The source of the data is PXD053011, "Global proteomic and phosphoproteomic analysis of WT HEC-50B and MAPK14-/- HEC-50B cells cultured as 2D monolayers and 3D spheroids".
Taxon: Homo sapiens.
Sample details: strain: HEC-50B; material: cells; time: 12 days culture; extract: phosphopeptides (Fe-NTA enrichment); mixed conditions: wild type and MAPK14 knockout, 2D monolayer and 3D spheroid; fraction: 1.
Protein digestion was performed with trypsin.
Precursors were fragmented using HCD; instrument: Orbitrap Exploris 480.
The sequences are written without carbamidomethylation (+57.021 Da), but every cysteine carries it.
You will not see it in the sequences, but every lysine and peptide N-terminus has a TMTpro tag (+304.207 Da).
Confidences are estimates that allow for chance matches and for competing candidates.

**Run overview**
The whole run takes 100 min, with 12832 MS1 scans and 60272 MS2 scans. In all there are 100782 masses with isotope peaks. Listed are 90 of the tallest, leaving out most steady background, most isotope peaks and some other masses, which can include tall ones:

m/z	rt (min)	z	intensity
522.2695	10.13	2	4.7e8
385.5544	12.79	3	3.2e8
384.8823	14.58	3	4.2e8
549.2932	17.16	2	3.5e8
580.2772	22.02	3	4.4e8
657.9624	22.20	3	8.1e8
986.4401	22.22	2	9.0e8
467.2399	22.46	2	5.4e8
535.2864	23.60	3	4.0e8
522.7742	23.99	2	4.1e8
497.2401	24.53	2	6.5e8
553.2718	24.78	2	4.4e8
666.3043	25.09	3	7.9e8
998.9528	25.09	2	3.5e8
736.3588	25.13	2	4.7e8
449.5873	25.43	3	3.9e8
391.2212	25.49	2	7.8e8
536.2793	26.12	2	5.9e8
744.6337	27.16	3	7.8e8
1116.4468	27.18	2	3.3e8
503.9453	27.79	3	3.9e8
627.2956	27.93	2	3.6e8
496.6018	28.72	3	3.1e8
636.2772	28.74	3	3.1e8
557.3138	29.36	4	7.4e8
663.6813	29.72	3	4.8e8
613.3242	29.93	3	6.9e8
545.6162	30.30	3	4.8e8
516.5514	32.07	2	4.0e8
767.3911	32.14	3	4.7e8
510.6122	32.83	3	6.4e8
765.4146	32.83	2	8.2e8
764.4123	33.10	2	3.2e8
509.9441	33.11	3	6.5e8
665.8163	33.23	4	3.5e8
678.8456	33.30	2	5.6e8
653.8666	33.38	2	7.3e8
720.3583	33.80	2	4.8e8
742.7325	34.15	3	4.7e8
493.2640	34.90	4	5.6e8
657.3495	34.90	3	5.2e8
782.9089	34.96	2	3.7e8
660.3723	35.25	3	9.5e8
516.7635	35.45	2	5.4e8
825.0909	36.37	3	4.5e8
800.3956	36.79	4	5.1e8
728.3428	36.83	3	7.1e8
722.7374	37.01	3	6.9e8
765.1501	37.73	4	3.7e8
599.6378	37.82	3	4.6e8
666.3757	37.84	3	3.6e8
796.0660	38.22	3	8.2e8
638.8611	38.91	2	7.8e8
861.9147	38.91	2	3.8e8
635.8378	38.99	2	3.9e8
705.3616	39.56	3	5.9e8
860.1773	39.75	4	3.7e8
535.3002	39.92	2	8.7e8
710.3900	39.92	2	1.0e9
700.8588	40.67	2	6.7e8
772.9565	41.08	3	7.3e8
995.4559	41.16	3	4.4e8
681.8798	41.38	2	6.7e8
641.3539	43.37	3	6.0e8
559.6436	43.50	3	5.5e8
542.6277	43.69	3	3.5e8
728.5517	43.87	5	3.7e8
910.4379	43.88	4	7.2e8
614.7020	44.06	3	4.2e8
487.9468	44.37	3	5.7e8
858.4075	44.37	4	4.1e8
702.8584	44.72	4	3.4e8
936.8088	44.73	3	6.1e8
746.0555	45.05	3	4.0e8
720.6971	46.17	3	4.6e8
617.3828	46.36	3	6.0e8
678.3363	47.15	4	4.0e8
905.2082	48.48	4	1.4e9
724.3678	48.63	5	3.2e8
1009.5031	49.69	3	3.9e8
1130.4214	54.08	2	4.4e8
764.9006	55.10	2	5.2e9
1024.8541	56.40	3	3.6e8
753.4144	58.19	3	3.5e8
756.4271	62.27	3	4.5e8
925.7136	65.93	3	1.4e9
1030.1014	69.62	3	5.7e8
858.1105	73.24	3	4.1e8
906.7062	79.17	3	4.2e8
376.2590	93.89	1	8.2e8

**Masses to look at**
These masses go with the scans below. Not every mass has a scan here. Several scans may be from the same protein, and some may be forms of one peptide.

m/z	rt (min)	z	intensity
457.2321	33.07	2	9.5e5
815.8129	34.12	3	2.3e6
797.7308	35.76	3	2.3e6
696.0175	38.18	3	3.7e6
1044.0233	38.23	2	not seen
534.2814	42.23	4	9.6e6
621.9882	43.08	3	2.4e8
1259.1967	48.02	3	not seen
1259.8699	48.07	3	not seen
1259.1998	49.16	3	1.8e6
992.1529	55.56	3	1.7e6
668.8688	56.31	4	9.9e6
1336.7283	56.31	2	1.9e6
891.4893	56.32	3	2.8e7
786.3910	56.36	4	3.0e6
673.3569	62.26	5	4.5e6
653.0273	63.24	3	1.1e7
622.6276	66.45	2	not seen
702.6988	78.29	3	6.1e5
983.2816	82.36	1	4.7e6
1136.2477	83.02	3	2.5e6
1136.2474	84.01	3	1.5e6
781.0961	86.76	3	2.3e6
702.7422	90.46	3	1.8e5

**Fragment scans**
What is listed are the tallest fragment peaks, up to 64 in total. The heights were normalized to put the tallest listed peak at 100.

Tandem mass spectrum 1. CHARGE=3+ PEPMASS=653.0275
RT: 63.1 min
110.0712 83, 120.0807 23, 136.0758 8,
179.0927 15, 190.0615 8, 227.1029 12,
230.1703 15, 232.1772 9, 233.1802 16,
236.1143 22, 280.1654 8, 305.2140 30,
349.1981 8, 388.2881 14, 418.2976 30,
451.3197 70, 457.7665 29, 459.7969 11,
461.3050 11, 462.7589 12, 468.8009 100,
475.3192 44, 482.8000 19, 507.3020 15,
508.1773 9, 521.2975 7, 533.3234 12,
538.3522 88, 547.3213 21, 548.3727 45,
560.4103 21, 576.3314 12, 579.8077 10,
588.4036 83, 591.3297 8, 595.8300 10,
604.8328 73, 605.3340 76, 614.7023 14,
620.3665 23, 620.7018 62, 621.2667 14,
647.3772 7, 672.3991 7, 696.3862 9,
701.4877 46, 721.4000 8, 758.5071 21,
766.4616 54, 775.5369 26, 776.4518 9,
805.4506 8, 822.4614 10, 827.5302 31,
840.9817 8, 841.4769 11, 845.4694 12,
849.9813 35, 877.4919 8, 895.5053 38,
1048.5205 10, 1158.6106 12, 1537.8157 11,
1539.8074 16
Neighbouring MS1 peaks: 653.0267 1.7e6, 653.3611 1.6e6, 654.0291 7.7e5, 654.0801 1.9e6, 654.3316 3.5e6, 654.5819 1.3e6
Top hit: LGILGS[+79.9663]HEDLSK
Estimated confidence: 99%
Lower-ranked matches: none
Identified fragments:
y1 451.3197
y2 538.3522
y4 766.4616
y5 895.5053
b1 418.2976
b2 475.3192
b3 588.4036
b4 701.4877
b5 758.5071
y5-H2O 877.4919
y8-H3PO4 1158.6106
y8-H3PO4++ 579.8077
y11-H3PO4++ 721.4000
b6-H3PO4 827.5302
b7-H3PO4++ 482.8000
b8-H3PO4++ 547.3213
b9-H3PO4++ 604.8328
a3 560.4103
prec-H3PO4+++ 620.3665
Imm-H 110.0712
whole tag 305.2140
b9-H3PO4++ isotope 605.3340

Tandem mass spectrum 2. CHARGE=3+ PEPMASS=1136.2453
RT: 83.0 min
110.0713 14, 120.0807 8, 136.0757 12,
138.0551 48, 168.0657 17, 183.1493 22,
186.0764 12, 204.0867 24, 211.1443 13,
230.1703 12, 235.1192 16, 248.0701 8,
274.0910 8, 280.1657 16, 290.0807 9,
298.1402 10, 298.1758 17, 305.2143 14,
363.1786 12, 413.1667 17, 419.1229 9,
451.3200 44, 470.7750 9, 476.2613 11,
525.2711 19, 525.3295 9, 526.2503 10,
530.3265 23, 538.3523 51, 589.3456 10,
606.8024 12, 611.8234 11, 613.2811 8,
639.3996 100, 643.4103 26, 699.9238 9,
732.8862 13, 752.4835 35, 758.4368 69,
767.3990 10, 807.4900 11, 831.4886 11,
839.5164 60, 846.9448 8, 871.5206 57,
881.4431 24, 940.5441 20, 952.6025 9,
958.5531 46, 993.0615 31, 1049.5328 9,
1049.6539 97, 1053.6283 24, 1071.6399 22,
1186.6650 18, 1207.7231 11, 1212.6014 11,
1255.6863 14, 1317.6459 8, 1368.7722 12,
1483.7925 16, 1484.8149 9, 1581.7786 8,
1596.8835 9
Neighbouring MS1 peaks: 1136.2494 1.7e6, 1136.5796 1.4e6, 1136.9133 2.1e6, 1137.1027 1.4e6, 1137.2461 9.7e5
Top hit: PQLDLSIDS[+79.9663]LDLSCEEGTPLSITSK
Estimated confidence: 99%
Lower-ranked matches: none
Identified fragments:
y1 451.3200
y2 538.3523
y3 639.3996
y4 752.4835
y5 839.5164
y6 952.6025
y7 1049.6539
y7++ 525.3295
y9 1207.7231
b2 530.3265
b3 643.4103
b4 758.4368
b5 871.5206
b6 958.5531
b7 1071.6399
b8 1186.6650
b11 1581.7786
b6-H2O 940.5441
b7-H2O 1053.6283
b9-H3PO4 1255.6863
b10-H3PO4 1368.7722
b11-H3PO4 1483.7925
b12-H3PO4 1596.8835
internal PL-CO 183.1493
internal PL 211.1443
internal SC 248.0701
internal PLS-H2O 280.1657
internal CE 290.0807
internal PLS 298.1758
internal CEE 419.1229
whole tag 305.2143

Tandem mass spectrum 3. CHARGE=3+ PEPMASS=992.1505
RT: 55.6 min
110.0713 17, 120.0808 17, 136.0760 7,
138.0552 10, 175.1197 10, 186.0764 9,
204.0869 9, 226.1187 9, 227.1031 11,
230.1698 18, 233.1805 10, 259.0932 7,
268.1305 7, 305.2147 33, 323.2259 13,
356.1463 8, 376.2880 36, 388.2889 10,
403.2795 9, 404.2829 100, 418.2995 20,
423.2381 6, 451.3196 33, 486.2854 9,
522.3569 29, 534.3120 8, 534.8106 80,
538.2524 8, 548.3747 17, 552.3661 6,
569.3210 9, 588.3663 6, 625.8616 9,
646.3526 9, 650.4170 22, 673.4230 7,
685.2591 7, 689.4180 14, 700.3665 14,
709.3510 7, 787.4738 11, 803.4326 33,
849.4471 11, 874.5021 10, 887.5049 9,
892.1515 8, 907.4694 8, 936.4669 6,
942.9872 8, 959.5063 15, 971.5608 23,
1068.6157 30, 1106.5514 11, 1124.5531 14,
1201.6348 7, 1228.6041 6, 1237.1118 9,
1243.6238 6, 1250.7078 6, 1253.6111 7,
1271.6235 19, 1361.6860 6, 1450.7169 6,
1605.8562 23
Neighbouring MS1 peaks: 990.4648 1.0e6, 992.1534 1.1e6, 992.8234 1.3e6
Top hit: VPSTCSSTFPEELS[+79.9663]PPSHQAK
Estimated confidence: 99%
Lower-ranked matches: none
Identified fragments:
y1 451.3196
y2 522.3569
y3 650.4170
y4 787.4738
y5 874.5021
y6 971.5608
y6++ 486.2854
y7 1068.6157
y7++ 534.8106
b1 404.2829
b3 588.3663
b4 689.4180
b5 849.4471
b6 936.4669
b8 1124.5531
b9 1271.6235
y8-H3PO4++ 569.3210
y9-H3PO4 1250.7078
y9-H3PO4++ 625.8616
y12-H3PO4 1605.8562
y12-H3PO4++ 803.4326
y20-H3PO4++ 1237.1118
b8-H2O 1106.5514
b9-H2O 1253.6111
a1 376.2880
a9 1243.6238
prec-H3PO4+++ 959.5063
internal PE 227.1031
internal EE 259.0932
internal PEE 356.1463
Imm-H 110.0713
Imm-F 120.0808
whole tag 305.2147

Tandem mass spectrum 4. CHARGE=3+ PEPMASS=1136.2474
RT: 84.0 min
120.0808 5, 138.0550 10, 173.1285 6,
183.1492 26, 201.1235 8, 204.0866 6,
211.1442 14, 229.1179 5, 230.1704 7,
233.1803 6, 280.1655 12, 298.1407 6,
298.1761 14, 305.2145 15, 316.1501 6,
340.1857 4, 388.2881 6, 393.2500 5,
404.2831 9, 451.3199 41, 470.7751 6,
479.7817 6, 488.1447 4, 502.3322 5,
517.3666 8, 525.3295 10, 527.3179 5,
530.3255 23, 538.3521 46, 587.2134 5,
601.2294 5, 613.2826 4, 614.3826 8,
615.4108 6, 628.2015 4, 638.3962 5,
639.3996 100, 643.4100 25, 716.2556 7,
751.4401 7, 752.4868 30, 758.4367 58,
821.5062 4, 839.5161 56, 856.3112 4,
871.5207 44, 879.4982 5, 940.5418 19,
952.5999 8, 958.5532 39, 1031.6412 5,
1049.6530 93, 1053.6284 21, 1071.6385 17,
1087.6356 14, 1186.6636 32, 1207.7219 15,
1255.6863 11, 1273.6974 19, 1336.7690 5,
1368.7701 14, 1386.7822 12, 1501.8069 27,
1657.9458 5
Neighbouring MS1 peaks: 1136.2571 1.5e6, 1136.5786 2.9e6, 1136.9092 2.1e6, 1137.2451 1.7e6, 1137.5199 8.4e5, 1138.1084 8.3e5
The same precursor as scan 2. A modification may sit on another residue here, which would move the fragments between the two sites. Shared peaks include scan 2's y2, y3, y4, y5, y6, y7, y7++ and y9.
Top hit: PQLDLSIDSLDLS[+79.9663]CEEGTPLSITSK
Estimated confidence: 98%
Lower-ranked matches: none
Identified fragments:
y1 451.3199
y2 538.3521
y3 639.3996
y4 752.4868
y5 839.5161
y6 952.5999
y7 1049.6530
y7++ 525.3295
y9 1207.7219
y10 1336.7690
b2 530.3255
b3 643.4100
b4 758.4367
b5 871.5207
b6 958.5532
b7 1071.6385
b8 1186.6636
b9 1273.6974
b10 1386.7822
b11 1501.8069
y5-H2O 821.5062
y7-H2O 1031.6412
b6-H2O 940.5418
b7-H2O 1053.6284
b9-H2O 1255.6863
b10-H2O 1368.7701
a2 502.3322
a3 615.4108
internal LS-CO 173.1285
internal PL-CO 183.1492
internal LS 201.1235
internal PL 211.1442
internal LD 229.1179
internal PLS-H2O 280.1655
internal DLS-H2O 298.1407
internal PLS 298.1761
internal DLS 316.1501
whole tag 305.2145

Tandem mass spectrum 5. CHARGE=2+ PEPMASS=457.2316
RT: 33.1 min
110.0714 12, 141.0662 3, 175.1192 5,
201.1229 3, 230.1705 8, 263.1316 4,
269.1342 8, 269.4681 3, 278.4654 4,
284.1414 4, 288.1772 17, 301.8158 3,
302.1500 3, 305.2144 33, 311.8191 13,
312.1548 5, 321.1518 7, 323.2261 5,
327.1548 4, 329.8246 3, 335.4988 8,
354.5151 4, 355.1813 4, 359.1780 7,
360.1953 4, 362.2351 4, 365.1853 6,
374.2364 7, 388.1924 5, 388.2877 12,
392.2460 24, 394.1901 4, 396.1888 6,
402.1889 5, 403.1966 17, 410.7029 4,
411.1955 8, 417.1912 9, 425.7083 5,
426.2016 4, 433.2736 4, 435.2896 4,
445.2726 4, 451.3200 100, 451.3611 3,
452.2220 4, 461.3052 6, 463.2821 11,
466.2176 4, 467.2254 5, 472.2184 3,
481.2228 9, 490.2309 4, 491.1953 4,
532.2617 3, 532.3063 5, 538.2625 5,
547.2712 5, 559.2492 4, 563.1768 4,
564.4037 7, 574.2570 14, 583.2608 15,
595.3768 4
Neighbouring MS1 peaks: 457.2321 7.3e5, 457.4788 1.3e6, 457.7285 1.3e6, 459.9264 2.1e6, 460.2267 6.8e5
Top hit: none found

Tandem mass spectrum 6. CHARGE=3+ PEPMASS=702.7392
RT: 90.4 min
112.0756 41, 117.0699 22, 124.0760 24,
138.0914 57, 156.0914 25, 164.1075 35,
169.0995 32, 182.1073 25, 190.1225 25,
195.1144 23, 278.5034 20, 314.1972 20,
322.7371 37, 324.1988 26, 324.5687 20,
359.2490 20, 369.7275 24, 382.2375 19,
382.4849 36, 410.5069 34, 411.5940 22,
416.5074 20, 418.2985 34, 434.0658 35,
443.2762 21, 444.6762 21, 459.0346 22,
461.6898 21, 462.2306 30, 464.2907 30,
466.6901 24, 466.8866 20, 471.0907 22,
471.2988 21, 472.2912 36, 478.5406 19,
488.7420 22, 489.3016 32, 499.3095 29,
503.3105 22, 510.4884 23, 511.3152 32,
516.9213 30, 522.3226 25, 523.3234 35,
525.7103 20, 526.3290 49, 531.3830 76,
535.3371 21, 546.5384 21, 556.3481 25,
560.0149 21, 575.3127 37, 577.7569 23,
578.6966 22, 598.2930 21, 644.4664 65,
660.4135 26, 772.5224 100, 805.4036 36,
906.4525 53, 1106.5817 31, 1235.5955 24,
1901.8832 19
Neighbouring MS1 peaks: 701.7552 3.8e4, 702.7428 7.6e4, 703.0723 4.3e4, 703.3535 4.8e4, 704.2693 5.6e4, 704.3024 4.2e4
Top hit: LLLQVESLTTELSAER
Estimated confidence: 99%
Lower-ranked matches: none
Identified fragments:
y4 462.2306
y5 575.3127
y7 805.4036
y8 906.4525
b1 418.2985
b2 531.3830
b3 644.4664
b4 772.5224

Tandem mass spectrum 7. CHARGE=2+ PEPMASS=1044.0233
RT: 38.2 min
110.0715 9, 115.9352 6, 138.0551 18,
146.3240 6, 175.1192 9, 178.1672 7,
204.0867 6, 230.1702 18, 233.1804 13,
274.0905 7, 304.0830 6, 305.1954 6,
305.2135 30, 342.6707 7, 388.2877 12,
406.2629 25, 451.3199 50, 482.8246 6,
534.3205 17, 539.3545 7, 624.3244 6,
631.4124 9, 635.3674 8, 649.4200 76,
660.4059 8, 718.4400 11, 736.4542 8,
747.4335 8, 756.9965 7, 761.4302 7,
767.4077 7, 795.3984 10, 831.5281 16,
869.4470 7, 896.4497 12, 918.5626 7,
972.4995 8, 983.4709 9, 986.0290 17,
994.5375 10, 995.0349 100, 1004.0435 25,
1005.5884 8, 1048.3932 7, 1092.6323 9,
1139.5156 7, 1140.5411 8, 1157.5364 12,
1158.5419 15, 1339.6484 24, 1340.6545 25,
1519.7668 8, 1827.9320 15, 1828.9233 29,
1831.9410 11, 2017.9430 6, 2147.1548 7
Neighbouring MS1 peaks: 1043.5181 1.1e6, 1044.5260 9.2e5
Top hit: TQTCTSSSLS[+79.9663]PTK via the M+1 peak
Estimated confidence: 98%
Lower-ranked matches: none
Identified fragments:
y1 451.3199
y3 649.4200
b1 406.2629
b2 534.3205
b3 635.3674
b4 795.3984
b5 896.4497
b6 983.4709
b8 1157.5364
y3-H2O 631.4124
y4-H3PO4 718.4400
y5-H3PO4 831.5281
y6-H3PO4 918.5626
y7-H3PO4 1005.5884
b10-H3PO4 1339.6484
a4 767.4077
prec-H3PO4++ 994.5375
whole tag 305.2135
prec-H3PO4++ isotope 995.0349
b8 isotope 1158.5419
b10-H3PO4 isotope 1340.6545

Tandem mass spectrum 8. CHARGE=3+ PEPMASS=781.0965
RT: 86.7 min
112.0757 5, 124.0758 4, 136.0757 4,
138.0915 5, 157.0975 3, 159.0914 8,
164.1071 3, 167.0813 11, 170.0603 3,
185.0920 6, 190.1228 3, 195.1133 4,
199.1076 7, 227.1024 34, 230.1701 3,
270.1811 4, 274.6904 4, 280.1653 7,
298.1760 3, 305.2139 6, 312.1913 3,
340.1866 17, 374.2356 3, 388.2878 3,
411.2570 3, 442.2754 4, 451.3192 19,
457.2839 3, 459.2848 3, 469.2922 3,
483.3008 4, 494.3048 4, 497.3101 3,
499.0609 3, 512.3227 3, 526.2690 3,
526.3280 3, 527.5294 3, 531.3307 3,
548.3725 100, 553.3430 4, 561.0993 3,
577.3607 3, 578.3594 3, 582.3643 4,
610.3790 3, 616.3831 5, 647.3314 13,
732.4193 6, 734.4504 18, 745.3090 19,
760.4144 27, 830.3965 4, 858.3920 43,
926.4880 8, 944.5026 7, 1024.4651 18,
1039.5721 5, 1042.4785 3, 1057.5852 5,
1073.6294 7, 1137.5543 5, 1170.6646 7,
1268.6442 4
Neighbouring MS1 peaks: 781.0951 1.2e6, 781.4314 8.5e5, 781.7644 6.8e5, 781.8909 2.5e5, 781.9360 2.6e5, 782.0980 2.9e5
Top hit: SGS[+79.9663]ELPSILPEIWPK
Estimated confidence: 65%
Lower-ranked matches: S[+79.9663]GSELPSILPEIWPK, 35%
The peaks do not settle the modification site.
Identified fragments, assuming the first:
y1 451.3192
y2 548.3725
y2++ 274.6904
y3 734.4504
y6 1073.6294
b4 745.3090
b5 858.3920
b7 1042.4785
b9 1268.6442
b4-H3PO4 647.3314
b5-H3PO4 760.4144
b7-H3PO4 944.5026
b7-H2O 1024.4651
b8-H3PO4 1057.5852
b8-H2O 1137.5543
b9-H3PO4 1170.6646
a5 830.3965
internal PS-CO 157.0975
internal PS-H2O 167.0813
internal PS 185.0920
internal PE-CO 199.1076
internal PE 227.1024
internal LPS-H2O 280.1653
internal LPS 298.1760
internal ELP 340.1866
internal LPSI 411.2570
internal PEIW 526.2690
Imm-W 159.0914
whole tag 305.2139

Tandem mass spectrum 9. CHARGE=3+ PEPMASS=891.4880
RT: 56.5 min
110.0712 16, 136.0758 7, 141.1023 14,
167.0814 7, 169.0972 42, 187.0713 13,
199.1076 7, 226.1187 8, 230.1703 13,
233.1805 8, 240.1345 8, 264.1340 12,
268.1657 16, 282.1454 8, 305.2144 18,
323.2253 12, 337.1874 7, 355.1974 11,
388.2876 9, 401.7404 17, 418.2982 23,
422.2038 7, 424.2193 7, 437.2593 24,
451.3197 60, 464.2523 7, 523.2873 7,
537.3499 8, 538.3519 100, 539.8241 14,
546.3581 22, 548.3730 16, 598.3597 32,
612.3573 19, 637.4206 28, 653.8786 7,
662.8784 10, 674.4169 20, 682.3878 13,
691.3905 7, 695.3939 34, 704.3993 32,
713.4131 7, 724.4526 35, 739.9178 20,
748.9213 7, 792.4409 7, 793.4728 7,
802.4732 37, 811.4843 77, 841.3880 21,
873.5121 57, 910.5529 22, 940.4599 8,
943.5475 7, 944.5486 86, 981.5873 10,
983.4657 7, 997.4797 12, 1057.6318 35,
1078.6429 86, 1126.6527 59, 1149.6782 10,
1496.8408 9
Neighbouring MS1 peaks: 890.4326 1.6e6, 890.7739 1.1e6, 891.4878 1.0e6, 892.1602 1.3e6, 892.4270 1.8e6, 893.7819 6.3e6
Top hit: LQQQAALS[+79.9663]PTTAPAVSSVSK
Estimated confidence: 98%
Lower-ranked matches: none
Identified fragments:
y1 451.3197
y2 538.3519
y3 637.4206
y4 724.4526
y5 811.4843
y6 910.5529
y7 981.5873
y8 1078.6429
y8++ 539.8241
y9 1149.6782
b1 418.2982
b2 546.3581
b3 674.4169
b4 802.4732
b5 873.5121
b6 944.5486
b7 1057.6318
y5-H2O 793.4728
b8-H3PO4 1126.6527
b12-H3PO4 1496.8408
internal AP-CO 141.1023
internal AP 169.0972
internal PT 199.1076
internal APA 240.1345
internal PAV 268.1657
internal PAVS 355.1974
whole tag 305.2144

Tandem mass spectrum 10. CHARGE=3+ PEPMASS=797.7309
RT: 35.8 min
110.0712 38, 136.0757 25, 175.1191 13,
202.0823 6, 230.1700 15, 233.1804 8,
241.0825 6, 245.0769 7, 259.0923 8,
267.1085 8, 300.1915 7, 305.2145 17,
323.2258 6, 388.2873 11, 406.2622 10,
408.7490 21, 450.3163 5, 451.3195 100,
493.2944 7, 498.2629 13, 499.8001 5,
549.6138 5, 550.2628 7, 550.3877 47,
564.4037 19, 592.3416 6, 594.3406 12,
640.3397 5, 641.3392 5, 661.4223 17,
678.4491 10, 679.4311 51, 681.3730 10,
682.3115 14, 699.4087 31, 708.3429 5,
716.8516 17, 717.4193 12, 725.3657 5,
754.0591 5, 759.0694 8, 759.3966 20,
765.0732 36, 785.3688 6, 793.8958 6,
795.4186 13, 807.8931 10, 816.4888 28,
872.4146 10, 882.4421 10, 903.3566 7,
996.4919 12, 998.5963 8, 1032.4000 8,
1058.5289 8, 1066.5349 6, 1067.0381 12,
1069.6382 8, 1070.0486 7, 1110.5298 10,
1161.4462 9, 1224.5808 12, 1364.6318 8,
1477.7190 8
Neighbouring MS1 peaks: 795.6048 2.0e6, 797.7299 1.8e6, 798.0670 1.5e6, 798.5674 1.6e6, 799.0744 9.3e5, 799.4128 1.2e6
Top hit: TSTSNSNNNAS[+79.9663]LHEVK
Estimated confidence: 99%
Lower-ranked matches: none
Identified fragments:
y1 451.3195
y2 550.3877
y3 679.4311
y4 816.4888
y4++ 408.7490
b1 406.2622
b2 493.2944
b3 594.3406
b4 681.3730
b5 795.4186
b6 882.4421
b7 996.4919
b8 1110.5298
b9 1224.5808
y3-H2O 661.4223
y6-H3PO4 998.5963
y6-H3PO4++ 499.8001
y7-H3PO4 1069.6382
y8-H3PO4++ 592.3416
b11-H3PO4 1364.6318
b12-H3PO4 1477.7190
b13-H3PO4++ 807.8931
b14-H3PO4++ 872.4146
prec-H3PO4+++ 765.0732
internal SN 202.0823
internal HE 267.1085
Imm-H 110.0712
whole tag 305.2145

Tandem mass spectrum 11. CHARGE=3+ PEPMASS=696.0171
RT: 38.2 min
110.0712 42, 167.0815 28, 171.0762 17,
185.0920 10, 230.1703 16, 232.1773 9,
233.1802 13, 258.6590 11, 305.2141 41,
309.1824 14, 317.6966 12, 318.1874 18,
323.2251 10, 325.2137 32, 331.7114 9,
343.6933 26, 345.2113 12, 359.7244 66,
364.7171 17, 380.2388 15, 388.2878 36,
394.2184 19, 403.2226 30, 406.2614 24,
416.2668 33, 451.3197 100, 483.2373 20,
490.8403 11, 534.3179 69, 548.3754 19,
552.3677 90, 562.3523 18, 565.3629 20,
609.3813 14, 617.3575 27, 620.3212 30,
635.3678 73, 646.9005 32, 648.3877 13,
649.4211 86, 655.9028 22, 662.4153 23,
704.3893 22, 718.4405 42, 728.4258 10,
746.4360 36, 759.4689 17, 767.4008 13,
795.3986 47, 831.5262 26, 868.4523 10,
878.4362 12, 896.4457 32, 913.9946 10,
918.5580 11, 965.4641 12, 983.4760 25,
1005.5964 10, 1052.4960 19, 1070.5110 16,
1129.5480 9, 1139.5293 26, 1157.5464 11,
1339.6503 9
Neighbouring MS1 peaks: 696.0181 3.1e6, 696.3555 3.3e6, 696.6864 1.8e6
Top hit: TQTCTSSSLS[+79.9663]PTK
Estimated confidence: 99%
Lower-ranked matches: none
Identified fragments:
y1 451.3197
y2 552.3677
y3 649.4211
y3++ 325.2137
b1 406.2614
b2 534.3179
b3 635.3678
b4 795.3986
b5 896.4457
b6 983.4760
b7 1070.5110
b8 1157.5464
y4-H3PO4 718.4405
y4-H3PO4++ 359.7244
y5-H3PO4 831.5262
y5-H3PO4++ 416.2668
y6-H3PO4 918.5580
y7-H3PO4 1005.5964
b3-H2O 617.3575
b5-H2O 878.4362
b6-H2O 965.4641
b7-H2O 1052.4960
b8-H2O 1139.5293
b10-H3PO4 1339.6503
a4 767.4008
a5 868.4523
a8 1129.5480
whole tag 305.2141

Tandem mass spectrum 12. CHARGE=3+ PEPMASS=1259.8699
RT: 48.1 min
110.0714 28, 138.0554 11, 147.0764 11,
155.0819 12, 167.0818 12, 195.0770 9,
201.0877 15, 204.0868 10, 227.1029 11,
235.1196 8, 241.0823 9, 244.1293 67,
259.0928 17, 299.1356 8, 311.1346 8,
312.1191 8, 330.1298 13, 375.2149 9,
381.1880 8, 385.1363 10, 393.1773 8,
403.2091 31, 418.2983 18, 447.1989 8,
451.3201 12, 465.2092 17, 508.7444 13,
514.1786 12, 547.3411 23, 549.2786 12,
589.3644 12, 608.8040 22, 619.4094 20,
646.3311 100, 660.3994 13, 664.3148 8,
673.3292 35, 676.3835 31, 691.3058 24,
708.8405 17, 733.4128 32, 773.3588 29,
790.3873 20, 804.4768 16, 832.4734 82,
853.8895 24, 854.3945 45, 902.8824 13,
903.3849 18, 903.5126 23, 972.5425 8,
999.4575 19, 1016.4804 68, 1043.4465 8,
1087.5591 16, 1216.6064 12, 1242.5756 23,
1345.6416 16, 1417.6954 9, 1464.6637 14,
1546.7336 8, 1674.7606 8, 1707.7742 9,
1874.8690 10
Top hit: LEEGVAS[+79.9663]DEEAEEAQPGSGPS[+79.9663]PEPEGSPPAHPQ via the M+2 peak
Estimated confidence: 85%
Lower-ranked matches: LEEGVAS[+79.9663]DEEAEEAQPGS[+79.9663]GPSPEPEGSPPAHPQ via the M+2 peak, 15%
The peaks do not settle the modification site.
Identified fragments, assuming the first:
y1 147.0764
y2 244.1293
y3 381.1880
y5 549.2786
y6 646.3311
y8 790.3873
y10 1016.4804
y10++ 508.7444
y12 1242.5756
y18++ 902.8824
b1 418.2983
b2 547.3411
b3 676.3835
b4 733.4128
b5 832.4734
b6 903.5126
y2-NH3 227.1029
y8-NH3 773.3588
y10-NH3 999.4575
y18-H3PO4++ 853.8895
b8-H3PO4 1087.5591
b9-H3PO4 1216.6064
b10-H3PO4 1345.6416
b13-H3PO4 1674.7606
a5 804.4768
internal PG 155.0819
internal EA 201.0877
internal HP 235.1196
internal EE-H2O 241.0823
internal EE 259.0928
internal PGSG 299.1356
internal EEA-H2O 312.1191
internal EEA 330.1298
internal PPAH 403.2091
Imm-H 110.0714
y18-H3PO4++ isotope 854.3945
y18++ isotope 903.3849

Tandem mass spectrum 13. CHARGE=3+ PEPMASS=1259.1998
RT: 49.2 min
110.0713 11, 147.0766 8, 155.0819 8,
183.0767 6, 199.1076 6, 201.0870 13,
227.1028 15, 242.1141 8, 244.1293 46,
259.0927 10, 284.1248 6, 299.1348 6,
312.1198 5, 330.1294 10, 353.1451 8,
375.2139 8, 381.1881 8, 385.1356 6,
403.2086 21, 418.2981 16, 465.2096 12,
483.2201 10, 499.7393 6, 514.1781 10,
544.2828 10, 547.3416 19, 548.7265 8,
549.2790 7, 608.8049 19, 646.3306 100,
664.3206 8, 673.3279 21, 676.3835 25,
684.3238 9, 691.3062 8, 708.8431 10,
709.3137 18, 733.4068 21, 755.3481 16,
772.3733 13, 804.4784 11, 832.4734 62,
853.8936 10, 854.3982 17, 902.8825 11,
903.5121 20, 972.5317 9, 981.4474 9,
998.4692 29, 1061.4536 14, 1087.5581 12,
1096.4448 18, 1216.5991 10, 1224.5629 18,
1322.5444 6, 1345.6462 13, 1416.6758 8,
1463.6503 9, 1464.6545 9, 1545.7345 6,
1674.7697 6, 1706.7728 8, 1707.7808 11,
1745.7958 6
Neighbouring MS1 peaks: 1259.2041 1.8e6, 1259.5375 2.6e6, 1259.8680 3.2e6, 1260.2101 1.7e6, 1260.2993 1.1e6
Top hit: LEEGVAS[+79.9663]DEEAEEAQPGSGPSPEPEGS[+79.9663]PPAHPQ
Estimated confidence: 99%
Lower-ranked matches: none
Identified fragments:
y1 147.0766
y2 244.1293
y3 381.1881
y5 549.2790
y6 646.3306
y10 1096.4448
y10++ 548.7265
y12 1322.5444
y18++ 902.8825
b1 418.2981
b2 547.3416
b3 676.3835
b4 733.4068
b5 832.4734
b6 903.5121
y2-NH3 227.1028
y8-H3PO4 772.3733
y10-H3PO4 998.4692
y10-H3PO4++ 499.7393
y12-H3PO4 1224.5629
y18-H3PO4 1706.7728
y18-H3PO4++ 853.8936
b7-H3PO4 972.5317
b8-H3PO4 1087.5581
b9-H3PO4 1216.5991
b10-H3PO4 1345.6462
b11-H3PO4 1416.6758
b12-H3PO4 1545.7345
b13-H3PO4 1674.7697
b14-H3PO4 1745.7958
a5 804.4784
internal PG 155.0819
internal EA-H2O 183.0767
internal EA 201.0870
internal PGS 242.1141
internal EE 259.0927
internal PEG 284.1248
internal PGSG 299.1348
internal EEA-H2O 312.1198
internal EEA 330.1294
internal PPAH 403.2086
internal PGSGPS 483.2201
Imm-H 110.0713
y18-H3PO4++ isotope 854.3982
y18-H3PO4 isotope 1707.7808

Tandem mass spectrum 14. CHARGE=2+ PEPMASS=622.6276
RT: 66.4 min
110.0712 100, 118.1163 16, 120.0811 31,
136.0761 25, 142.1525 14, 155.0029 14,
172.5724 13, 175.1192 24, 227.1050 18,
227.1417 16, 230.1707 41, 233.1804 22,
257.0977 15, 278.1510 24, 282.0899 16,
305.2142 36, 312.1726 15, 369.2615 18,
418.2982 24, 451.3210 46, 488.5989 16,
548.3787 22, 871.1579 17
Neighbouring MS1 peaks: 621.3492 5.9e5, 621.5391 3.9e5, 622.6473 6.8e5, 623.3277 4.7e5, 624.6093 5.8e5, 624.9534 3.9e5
Top hit: no reliable match

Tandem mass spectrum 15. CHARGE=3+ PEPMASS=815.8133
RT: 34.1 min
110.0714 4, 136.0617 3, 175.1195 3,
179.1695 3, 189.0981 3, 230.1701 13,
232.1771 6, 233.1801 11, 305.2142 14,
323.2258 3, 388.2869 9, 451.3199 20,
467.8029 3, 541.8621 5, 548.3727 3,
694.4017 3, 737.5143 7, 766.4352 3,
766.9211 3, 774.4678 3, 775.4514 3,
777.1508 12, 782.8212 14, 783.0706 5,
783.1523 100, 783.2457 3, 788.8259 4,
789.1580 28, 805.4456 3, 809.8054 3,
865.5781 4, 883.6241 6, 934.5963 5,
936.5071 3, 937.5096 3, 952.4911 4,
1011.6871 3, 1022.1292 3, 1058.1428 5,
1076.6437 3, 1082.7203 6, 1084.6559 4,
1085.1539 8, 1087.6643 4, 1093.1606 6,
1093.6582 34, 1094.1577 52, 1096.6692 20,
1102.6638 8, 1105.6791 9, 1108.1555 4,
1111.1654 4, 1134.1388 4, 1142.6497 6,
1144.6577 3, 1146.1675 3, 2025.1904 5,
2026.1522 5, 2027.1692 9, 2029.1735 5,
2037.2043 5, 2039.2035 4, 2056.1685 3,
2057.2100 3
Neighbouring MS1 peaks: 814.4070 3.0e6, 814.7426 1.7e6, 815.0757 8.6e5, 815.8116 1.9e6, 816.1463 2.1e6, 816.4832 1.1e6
Top hit: KQS[+79.9663]TTEAQKK
Estimated confidence: 98%
Lower-ranked matches: none
Identified fragments:
y1 451.3199
y2 883.6241
y3 1011.6871
y4 1082.7203
y4++ 541.8621
b1 737.5143
b2 865.5781
b3-H3PO4 934.5963
b3-H3PO4++ 467.8029
prec-H3PO4+++ 783.1523
prec-H2O+++ 809.8054
whole tag 305.2142

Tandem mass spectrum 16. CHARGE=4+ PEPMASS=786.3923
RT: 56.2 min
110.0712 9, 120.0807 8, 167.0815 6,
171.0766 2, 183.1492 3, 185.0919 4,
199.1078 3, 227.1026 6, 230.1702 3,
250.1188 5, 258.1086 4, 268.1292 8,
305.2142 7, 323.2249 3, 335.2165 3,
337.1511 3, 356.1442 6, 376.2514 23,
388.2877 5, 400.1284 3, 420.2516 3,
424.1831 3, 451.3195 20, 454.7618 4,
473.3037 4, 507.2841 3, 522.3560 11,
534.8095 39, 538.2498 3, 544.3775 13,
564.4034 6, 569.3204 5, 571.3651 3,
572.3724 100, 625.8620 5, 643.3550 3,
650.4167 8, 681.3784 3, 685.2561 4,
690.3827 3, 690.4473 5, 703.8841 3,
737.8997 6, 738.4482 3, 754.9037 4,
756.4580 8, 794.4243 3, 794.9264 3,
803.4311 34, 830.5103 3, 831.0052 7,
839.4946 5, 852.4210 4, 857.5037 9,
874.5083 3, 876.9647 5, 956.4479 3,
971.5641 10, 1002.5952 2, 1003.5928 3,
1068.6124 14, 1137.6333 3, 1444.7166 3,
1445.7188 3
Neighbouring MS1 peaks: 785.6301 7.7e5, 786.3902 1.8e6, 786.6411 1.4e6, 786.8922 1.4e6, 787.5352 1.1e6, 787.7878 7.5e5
Against scan 3, this peptide measures about 168.11 Da heavier. Shared peaks include scan 3's y1, y2, y3, y5, y6, y7 and y7++.
Top hit: APVPSTCSSTFPEELS[+79.9663]PPSHQAK
Estimated confidence: 99%
Lower-ranked matches: none
Identified fragments:
y1 451.3195
y2 522.3560
y3 650.4167
y5 874.5083
y6 971.5641
y7 1068.6124
y7++ 534.8095
y12++ 852.4210
b1 376.2514
b2 473.3037
b3 572.3724
b5 756.4580
b6 857.5037
y8-H3PO4 1137.6333
y8-H3PO4++ 569.3204
y9-H3PO4++ 625.8620
y10-H3PO4++ 690.3827
y11-H3PO4++ 754.9037
y12-H3PO4++ 803.4311
y13-H3PO4++ 876.9647
b5-H2O 738.4482
b6-H2O 839.4946
a3 544.3775
internal PS-H2O 167.0815
internal PS 185.0919
internal PE-CO 199.1078
internal PE 227.1026
internal PEE 356.1442
Imm-H 110.0712
Imm-F 120.0807
whole tag 305.2142

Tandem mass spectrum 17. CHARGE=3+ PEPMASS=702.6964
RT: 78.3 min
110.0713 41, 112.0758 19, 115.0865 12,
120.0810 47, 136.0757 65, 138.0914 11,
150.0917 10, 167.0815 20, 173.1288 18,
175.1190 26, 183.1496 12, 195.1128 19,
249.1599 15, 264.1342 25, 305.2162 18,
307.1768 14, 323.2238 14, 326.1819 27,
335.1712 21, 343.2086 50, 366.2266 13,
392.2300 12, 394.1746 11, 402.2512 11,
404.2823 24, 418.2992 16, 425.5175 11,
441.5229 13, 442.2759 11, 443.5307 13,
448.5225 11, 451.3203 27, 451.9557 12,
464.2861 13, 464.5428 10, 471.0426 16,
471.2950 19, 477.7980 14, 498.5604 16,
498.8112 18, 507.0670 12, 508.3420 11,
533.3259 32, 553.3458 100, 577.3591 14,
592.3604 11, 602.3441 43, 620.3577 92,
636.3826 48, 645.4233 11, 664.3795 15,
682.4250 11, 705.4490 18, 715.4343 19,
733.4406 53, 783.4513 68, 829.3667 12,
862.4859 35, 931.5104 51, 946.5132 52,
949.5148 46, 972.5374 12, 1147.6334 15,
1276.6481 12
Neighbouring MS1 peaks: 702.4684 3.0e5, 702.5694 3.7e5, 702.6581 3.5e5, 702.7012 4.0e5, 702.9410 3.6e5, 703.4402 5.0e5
Top hit: VESLESLYFT[+79.9663]PIPAR
Estimated confidence: 90%
Lower-ranked matches: none
Identified fragments:
y1 175.1190
y3 343.2086
y5 553.3458
b1 404.2823
b2 533.3259
b3 620.3577
b4 733.4406
b5 862.4859
b6 949.5148
y3-NH3 326.1819
y6-H3PO4 636.3826
y7-H3PO4 783.4513
y7-H3PO4++ 392.2300
y8-H3PO4 946.5132
b3-H2O 602.3441
b4-H2O 715.4343
b6-H2O 931.5104
a3 592.3604
a4 705.4490
Imm-F 120.0810
Imm-Y 136.0757
whole tag 305.2162

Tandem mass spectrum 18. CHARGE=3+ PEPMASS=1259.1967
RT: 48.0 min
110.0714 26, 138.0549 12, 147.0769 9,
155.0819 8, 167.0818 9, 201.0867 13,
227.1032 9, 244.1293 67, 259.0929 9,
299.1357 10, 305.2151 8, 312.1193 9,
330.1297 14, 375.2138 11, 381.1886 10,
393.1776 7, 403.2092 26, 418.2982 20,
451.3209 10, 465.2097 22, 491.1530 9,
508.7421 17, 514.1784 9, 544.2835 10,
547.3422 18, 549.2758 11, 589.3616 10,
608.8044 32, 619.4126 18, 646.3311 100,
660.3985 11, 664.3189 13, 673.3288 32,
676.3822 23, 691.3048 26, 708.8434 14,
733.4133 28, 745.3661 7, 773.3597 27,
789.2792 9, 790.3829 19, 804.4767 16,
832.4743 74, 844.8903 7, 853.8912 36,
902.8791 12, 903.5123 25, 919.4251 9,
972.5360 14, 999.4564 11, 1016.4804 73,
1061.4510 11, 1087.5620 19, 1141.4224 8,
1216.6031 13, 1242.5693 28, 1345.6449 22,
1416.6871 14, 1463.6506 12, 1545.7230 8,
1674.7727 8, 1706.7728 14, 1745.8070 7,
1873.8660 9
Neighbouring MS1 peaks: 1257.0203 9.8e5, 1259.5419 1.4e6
Same precursor as scan 13. A modification may sit on another residue here, which would move the fragments between the two sites. Recurring here: that scan's b5, b6, y1, y2, y3, y5, y6 and y18++.
Top hit: LEEGVAS[+79.9663]DEEAEEAQPGSGPS[+79.9663]PEPEGSPPAHPQ
Estimated confidence: 85%
Lower-ranked matches: LEEGVAS[+79.9663]DEEAEEAQPGS[+79.9663]GPSPEPEGSPPAHPQ, 15%
The peaks do not settle the modification site.
Identified fragments, assuming the first:
y1 147.0769
y2 244.1293
y3 381.1886
y5 549.2758
y6 646.3311
y8 790.3829
y9 919.4251
y10 1016.4804
y10++ 508.7421
y12 1242.5693
y18++ 902.8791
b1 418.2982
b2 547.3422
b3 676.3822
b4 733.4133
b5 832.4743
b6 903.5123
y2-NH3 227.1032
y8-NH3 773.3597
y10-NH3 999.4564
y18-H3PO4 1706.7728
y18-H3PO4++ 853.8912
b7-H3PO4 972.5360
b8-H3PO4 1087.5620
b9-H3PO4 1216.6031
b10-H3PO4 1345.6449
b11-H3PO4 1416.6871
b12-H3PO4 1545.7230
b13-H3PO4 1674.7727
b14-H3PO4 1745.8070
b15-H3PO4 1873.8660
a5 804.4767
internal PG 155.0819
internal EA 201.0867
internal EE 259.0929
internal PGSG 299.1357
internal EEA-H2O 312.1193
internal EEA 330.1297
internal PPAH 403.2092
internal PS[+79.9663]PE 491.1530
Imm-H 110.0714
whole tag 305.2151

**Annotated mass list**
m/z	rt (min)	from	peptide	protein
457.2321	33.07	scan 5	unknown	-
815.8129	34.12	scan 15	KQS[+79.9663]TTEAQKK	NUMA1
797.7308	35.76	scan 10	TSTSNSNNNAS[+79.9663]LHEVK	CCDC88A
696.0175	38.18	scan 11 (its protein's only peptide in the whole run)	TQTCTSSSLS[+79.9663]PTK	TRIM8 (rests on one peptide)
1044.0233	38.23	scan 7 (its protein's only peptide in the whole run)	TQTCTSSSLS[+79.9663]PTK via the M+1 peak	TRIM8 (rests on one peptide)
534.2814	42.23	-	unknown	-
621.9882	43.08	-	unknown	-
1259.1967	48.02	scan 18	LEEGVAS[+79.9663]DEEAEEAQPGSGPS[+79.9663]PEPEGSPPAHPQ (site uncertain)	MYH14
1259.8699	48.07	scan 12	LEEGVAS[+79.9663]DEEAEEAQPGSGPS[+79.9663]PEPEGSPPAHPQ via the M+2 peak (site uncertain)	MYH14
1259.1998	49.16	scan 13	LEEGVAS[+79.9663]DEEAEEAQPGSGPSPEPEGS[+79.9663]PPAHPQ	MYH14
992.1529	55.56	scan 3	VPSTCSSTFPEELS[+79.9663]PPSHQAK	NUMA1
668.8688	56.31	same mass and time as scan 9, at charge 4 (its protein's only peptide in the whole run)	LQQQAALS[+79.9663]PTTAPAVSSVSK	GATAD2B (rests on one peptide)
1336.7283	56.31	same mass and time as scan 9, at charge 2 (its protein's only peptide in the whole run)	LQQQAALS[+79.9663]PTTAPAVSSVSK	GATAD2B (rests on one peptide)
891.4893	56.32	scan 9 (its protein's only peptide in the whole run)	LQQQAALS[+79.9663]PTTAPAVSSVSK	GATAD2B (rests on one peptide)
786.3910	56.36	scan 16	APVPSTCSSTFPEELS[+79.9663]PPSHQAK	NUMA1
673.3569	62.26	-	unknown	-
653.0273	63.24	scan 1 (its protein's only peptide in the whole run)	LGILGS[+79.9663]HEDLSK	TRPC6 (rests on one peptide)
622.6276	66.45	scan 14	unknown	-
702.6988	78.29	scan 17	VESLESLYFT[+79.9663]PIPAR	NUMA1
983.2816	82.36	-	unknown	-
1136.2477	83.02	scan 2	PQLDLSIDS[+79.9663]LDLSCEEGTPLSITSK	NUMA1
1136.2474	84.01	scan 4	PQLDLSIDSLDLS[+79.9663]CEEGTPLSITSK	NUMA1
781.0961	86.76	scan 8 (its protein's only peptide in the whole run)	SGS[+79.9663]ELPSILPEIWPK (site uncertain)	CDCA5 (rests on one peptide)
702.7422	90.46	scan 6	LLLQVESLTTELSAER	MYH14

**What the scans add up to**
- Scans 2, 3, 4, 15, 16 and 17: 5 peptides of Nuclear mitotic apparatus protein 1 (NUMA1, Q14980). These scans cover residues 154-176, 1716-1740, 1767-1781 and 2024-2033 of its 2115 residues.
- Scans 6, 12, 13 and 18: 2 peptides of Myosin-14 (MYH14, Q7Z406). These scans cover residues 1779-1794 and 1963-1995 of its 1995 residues.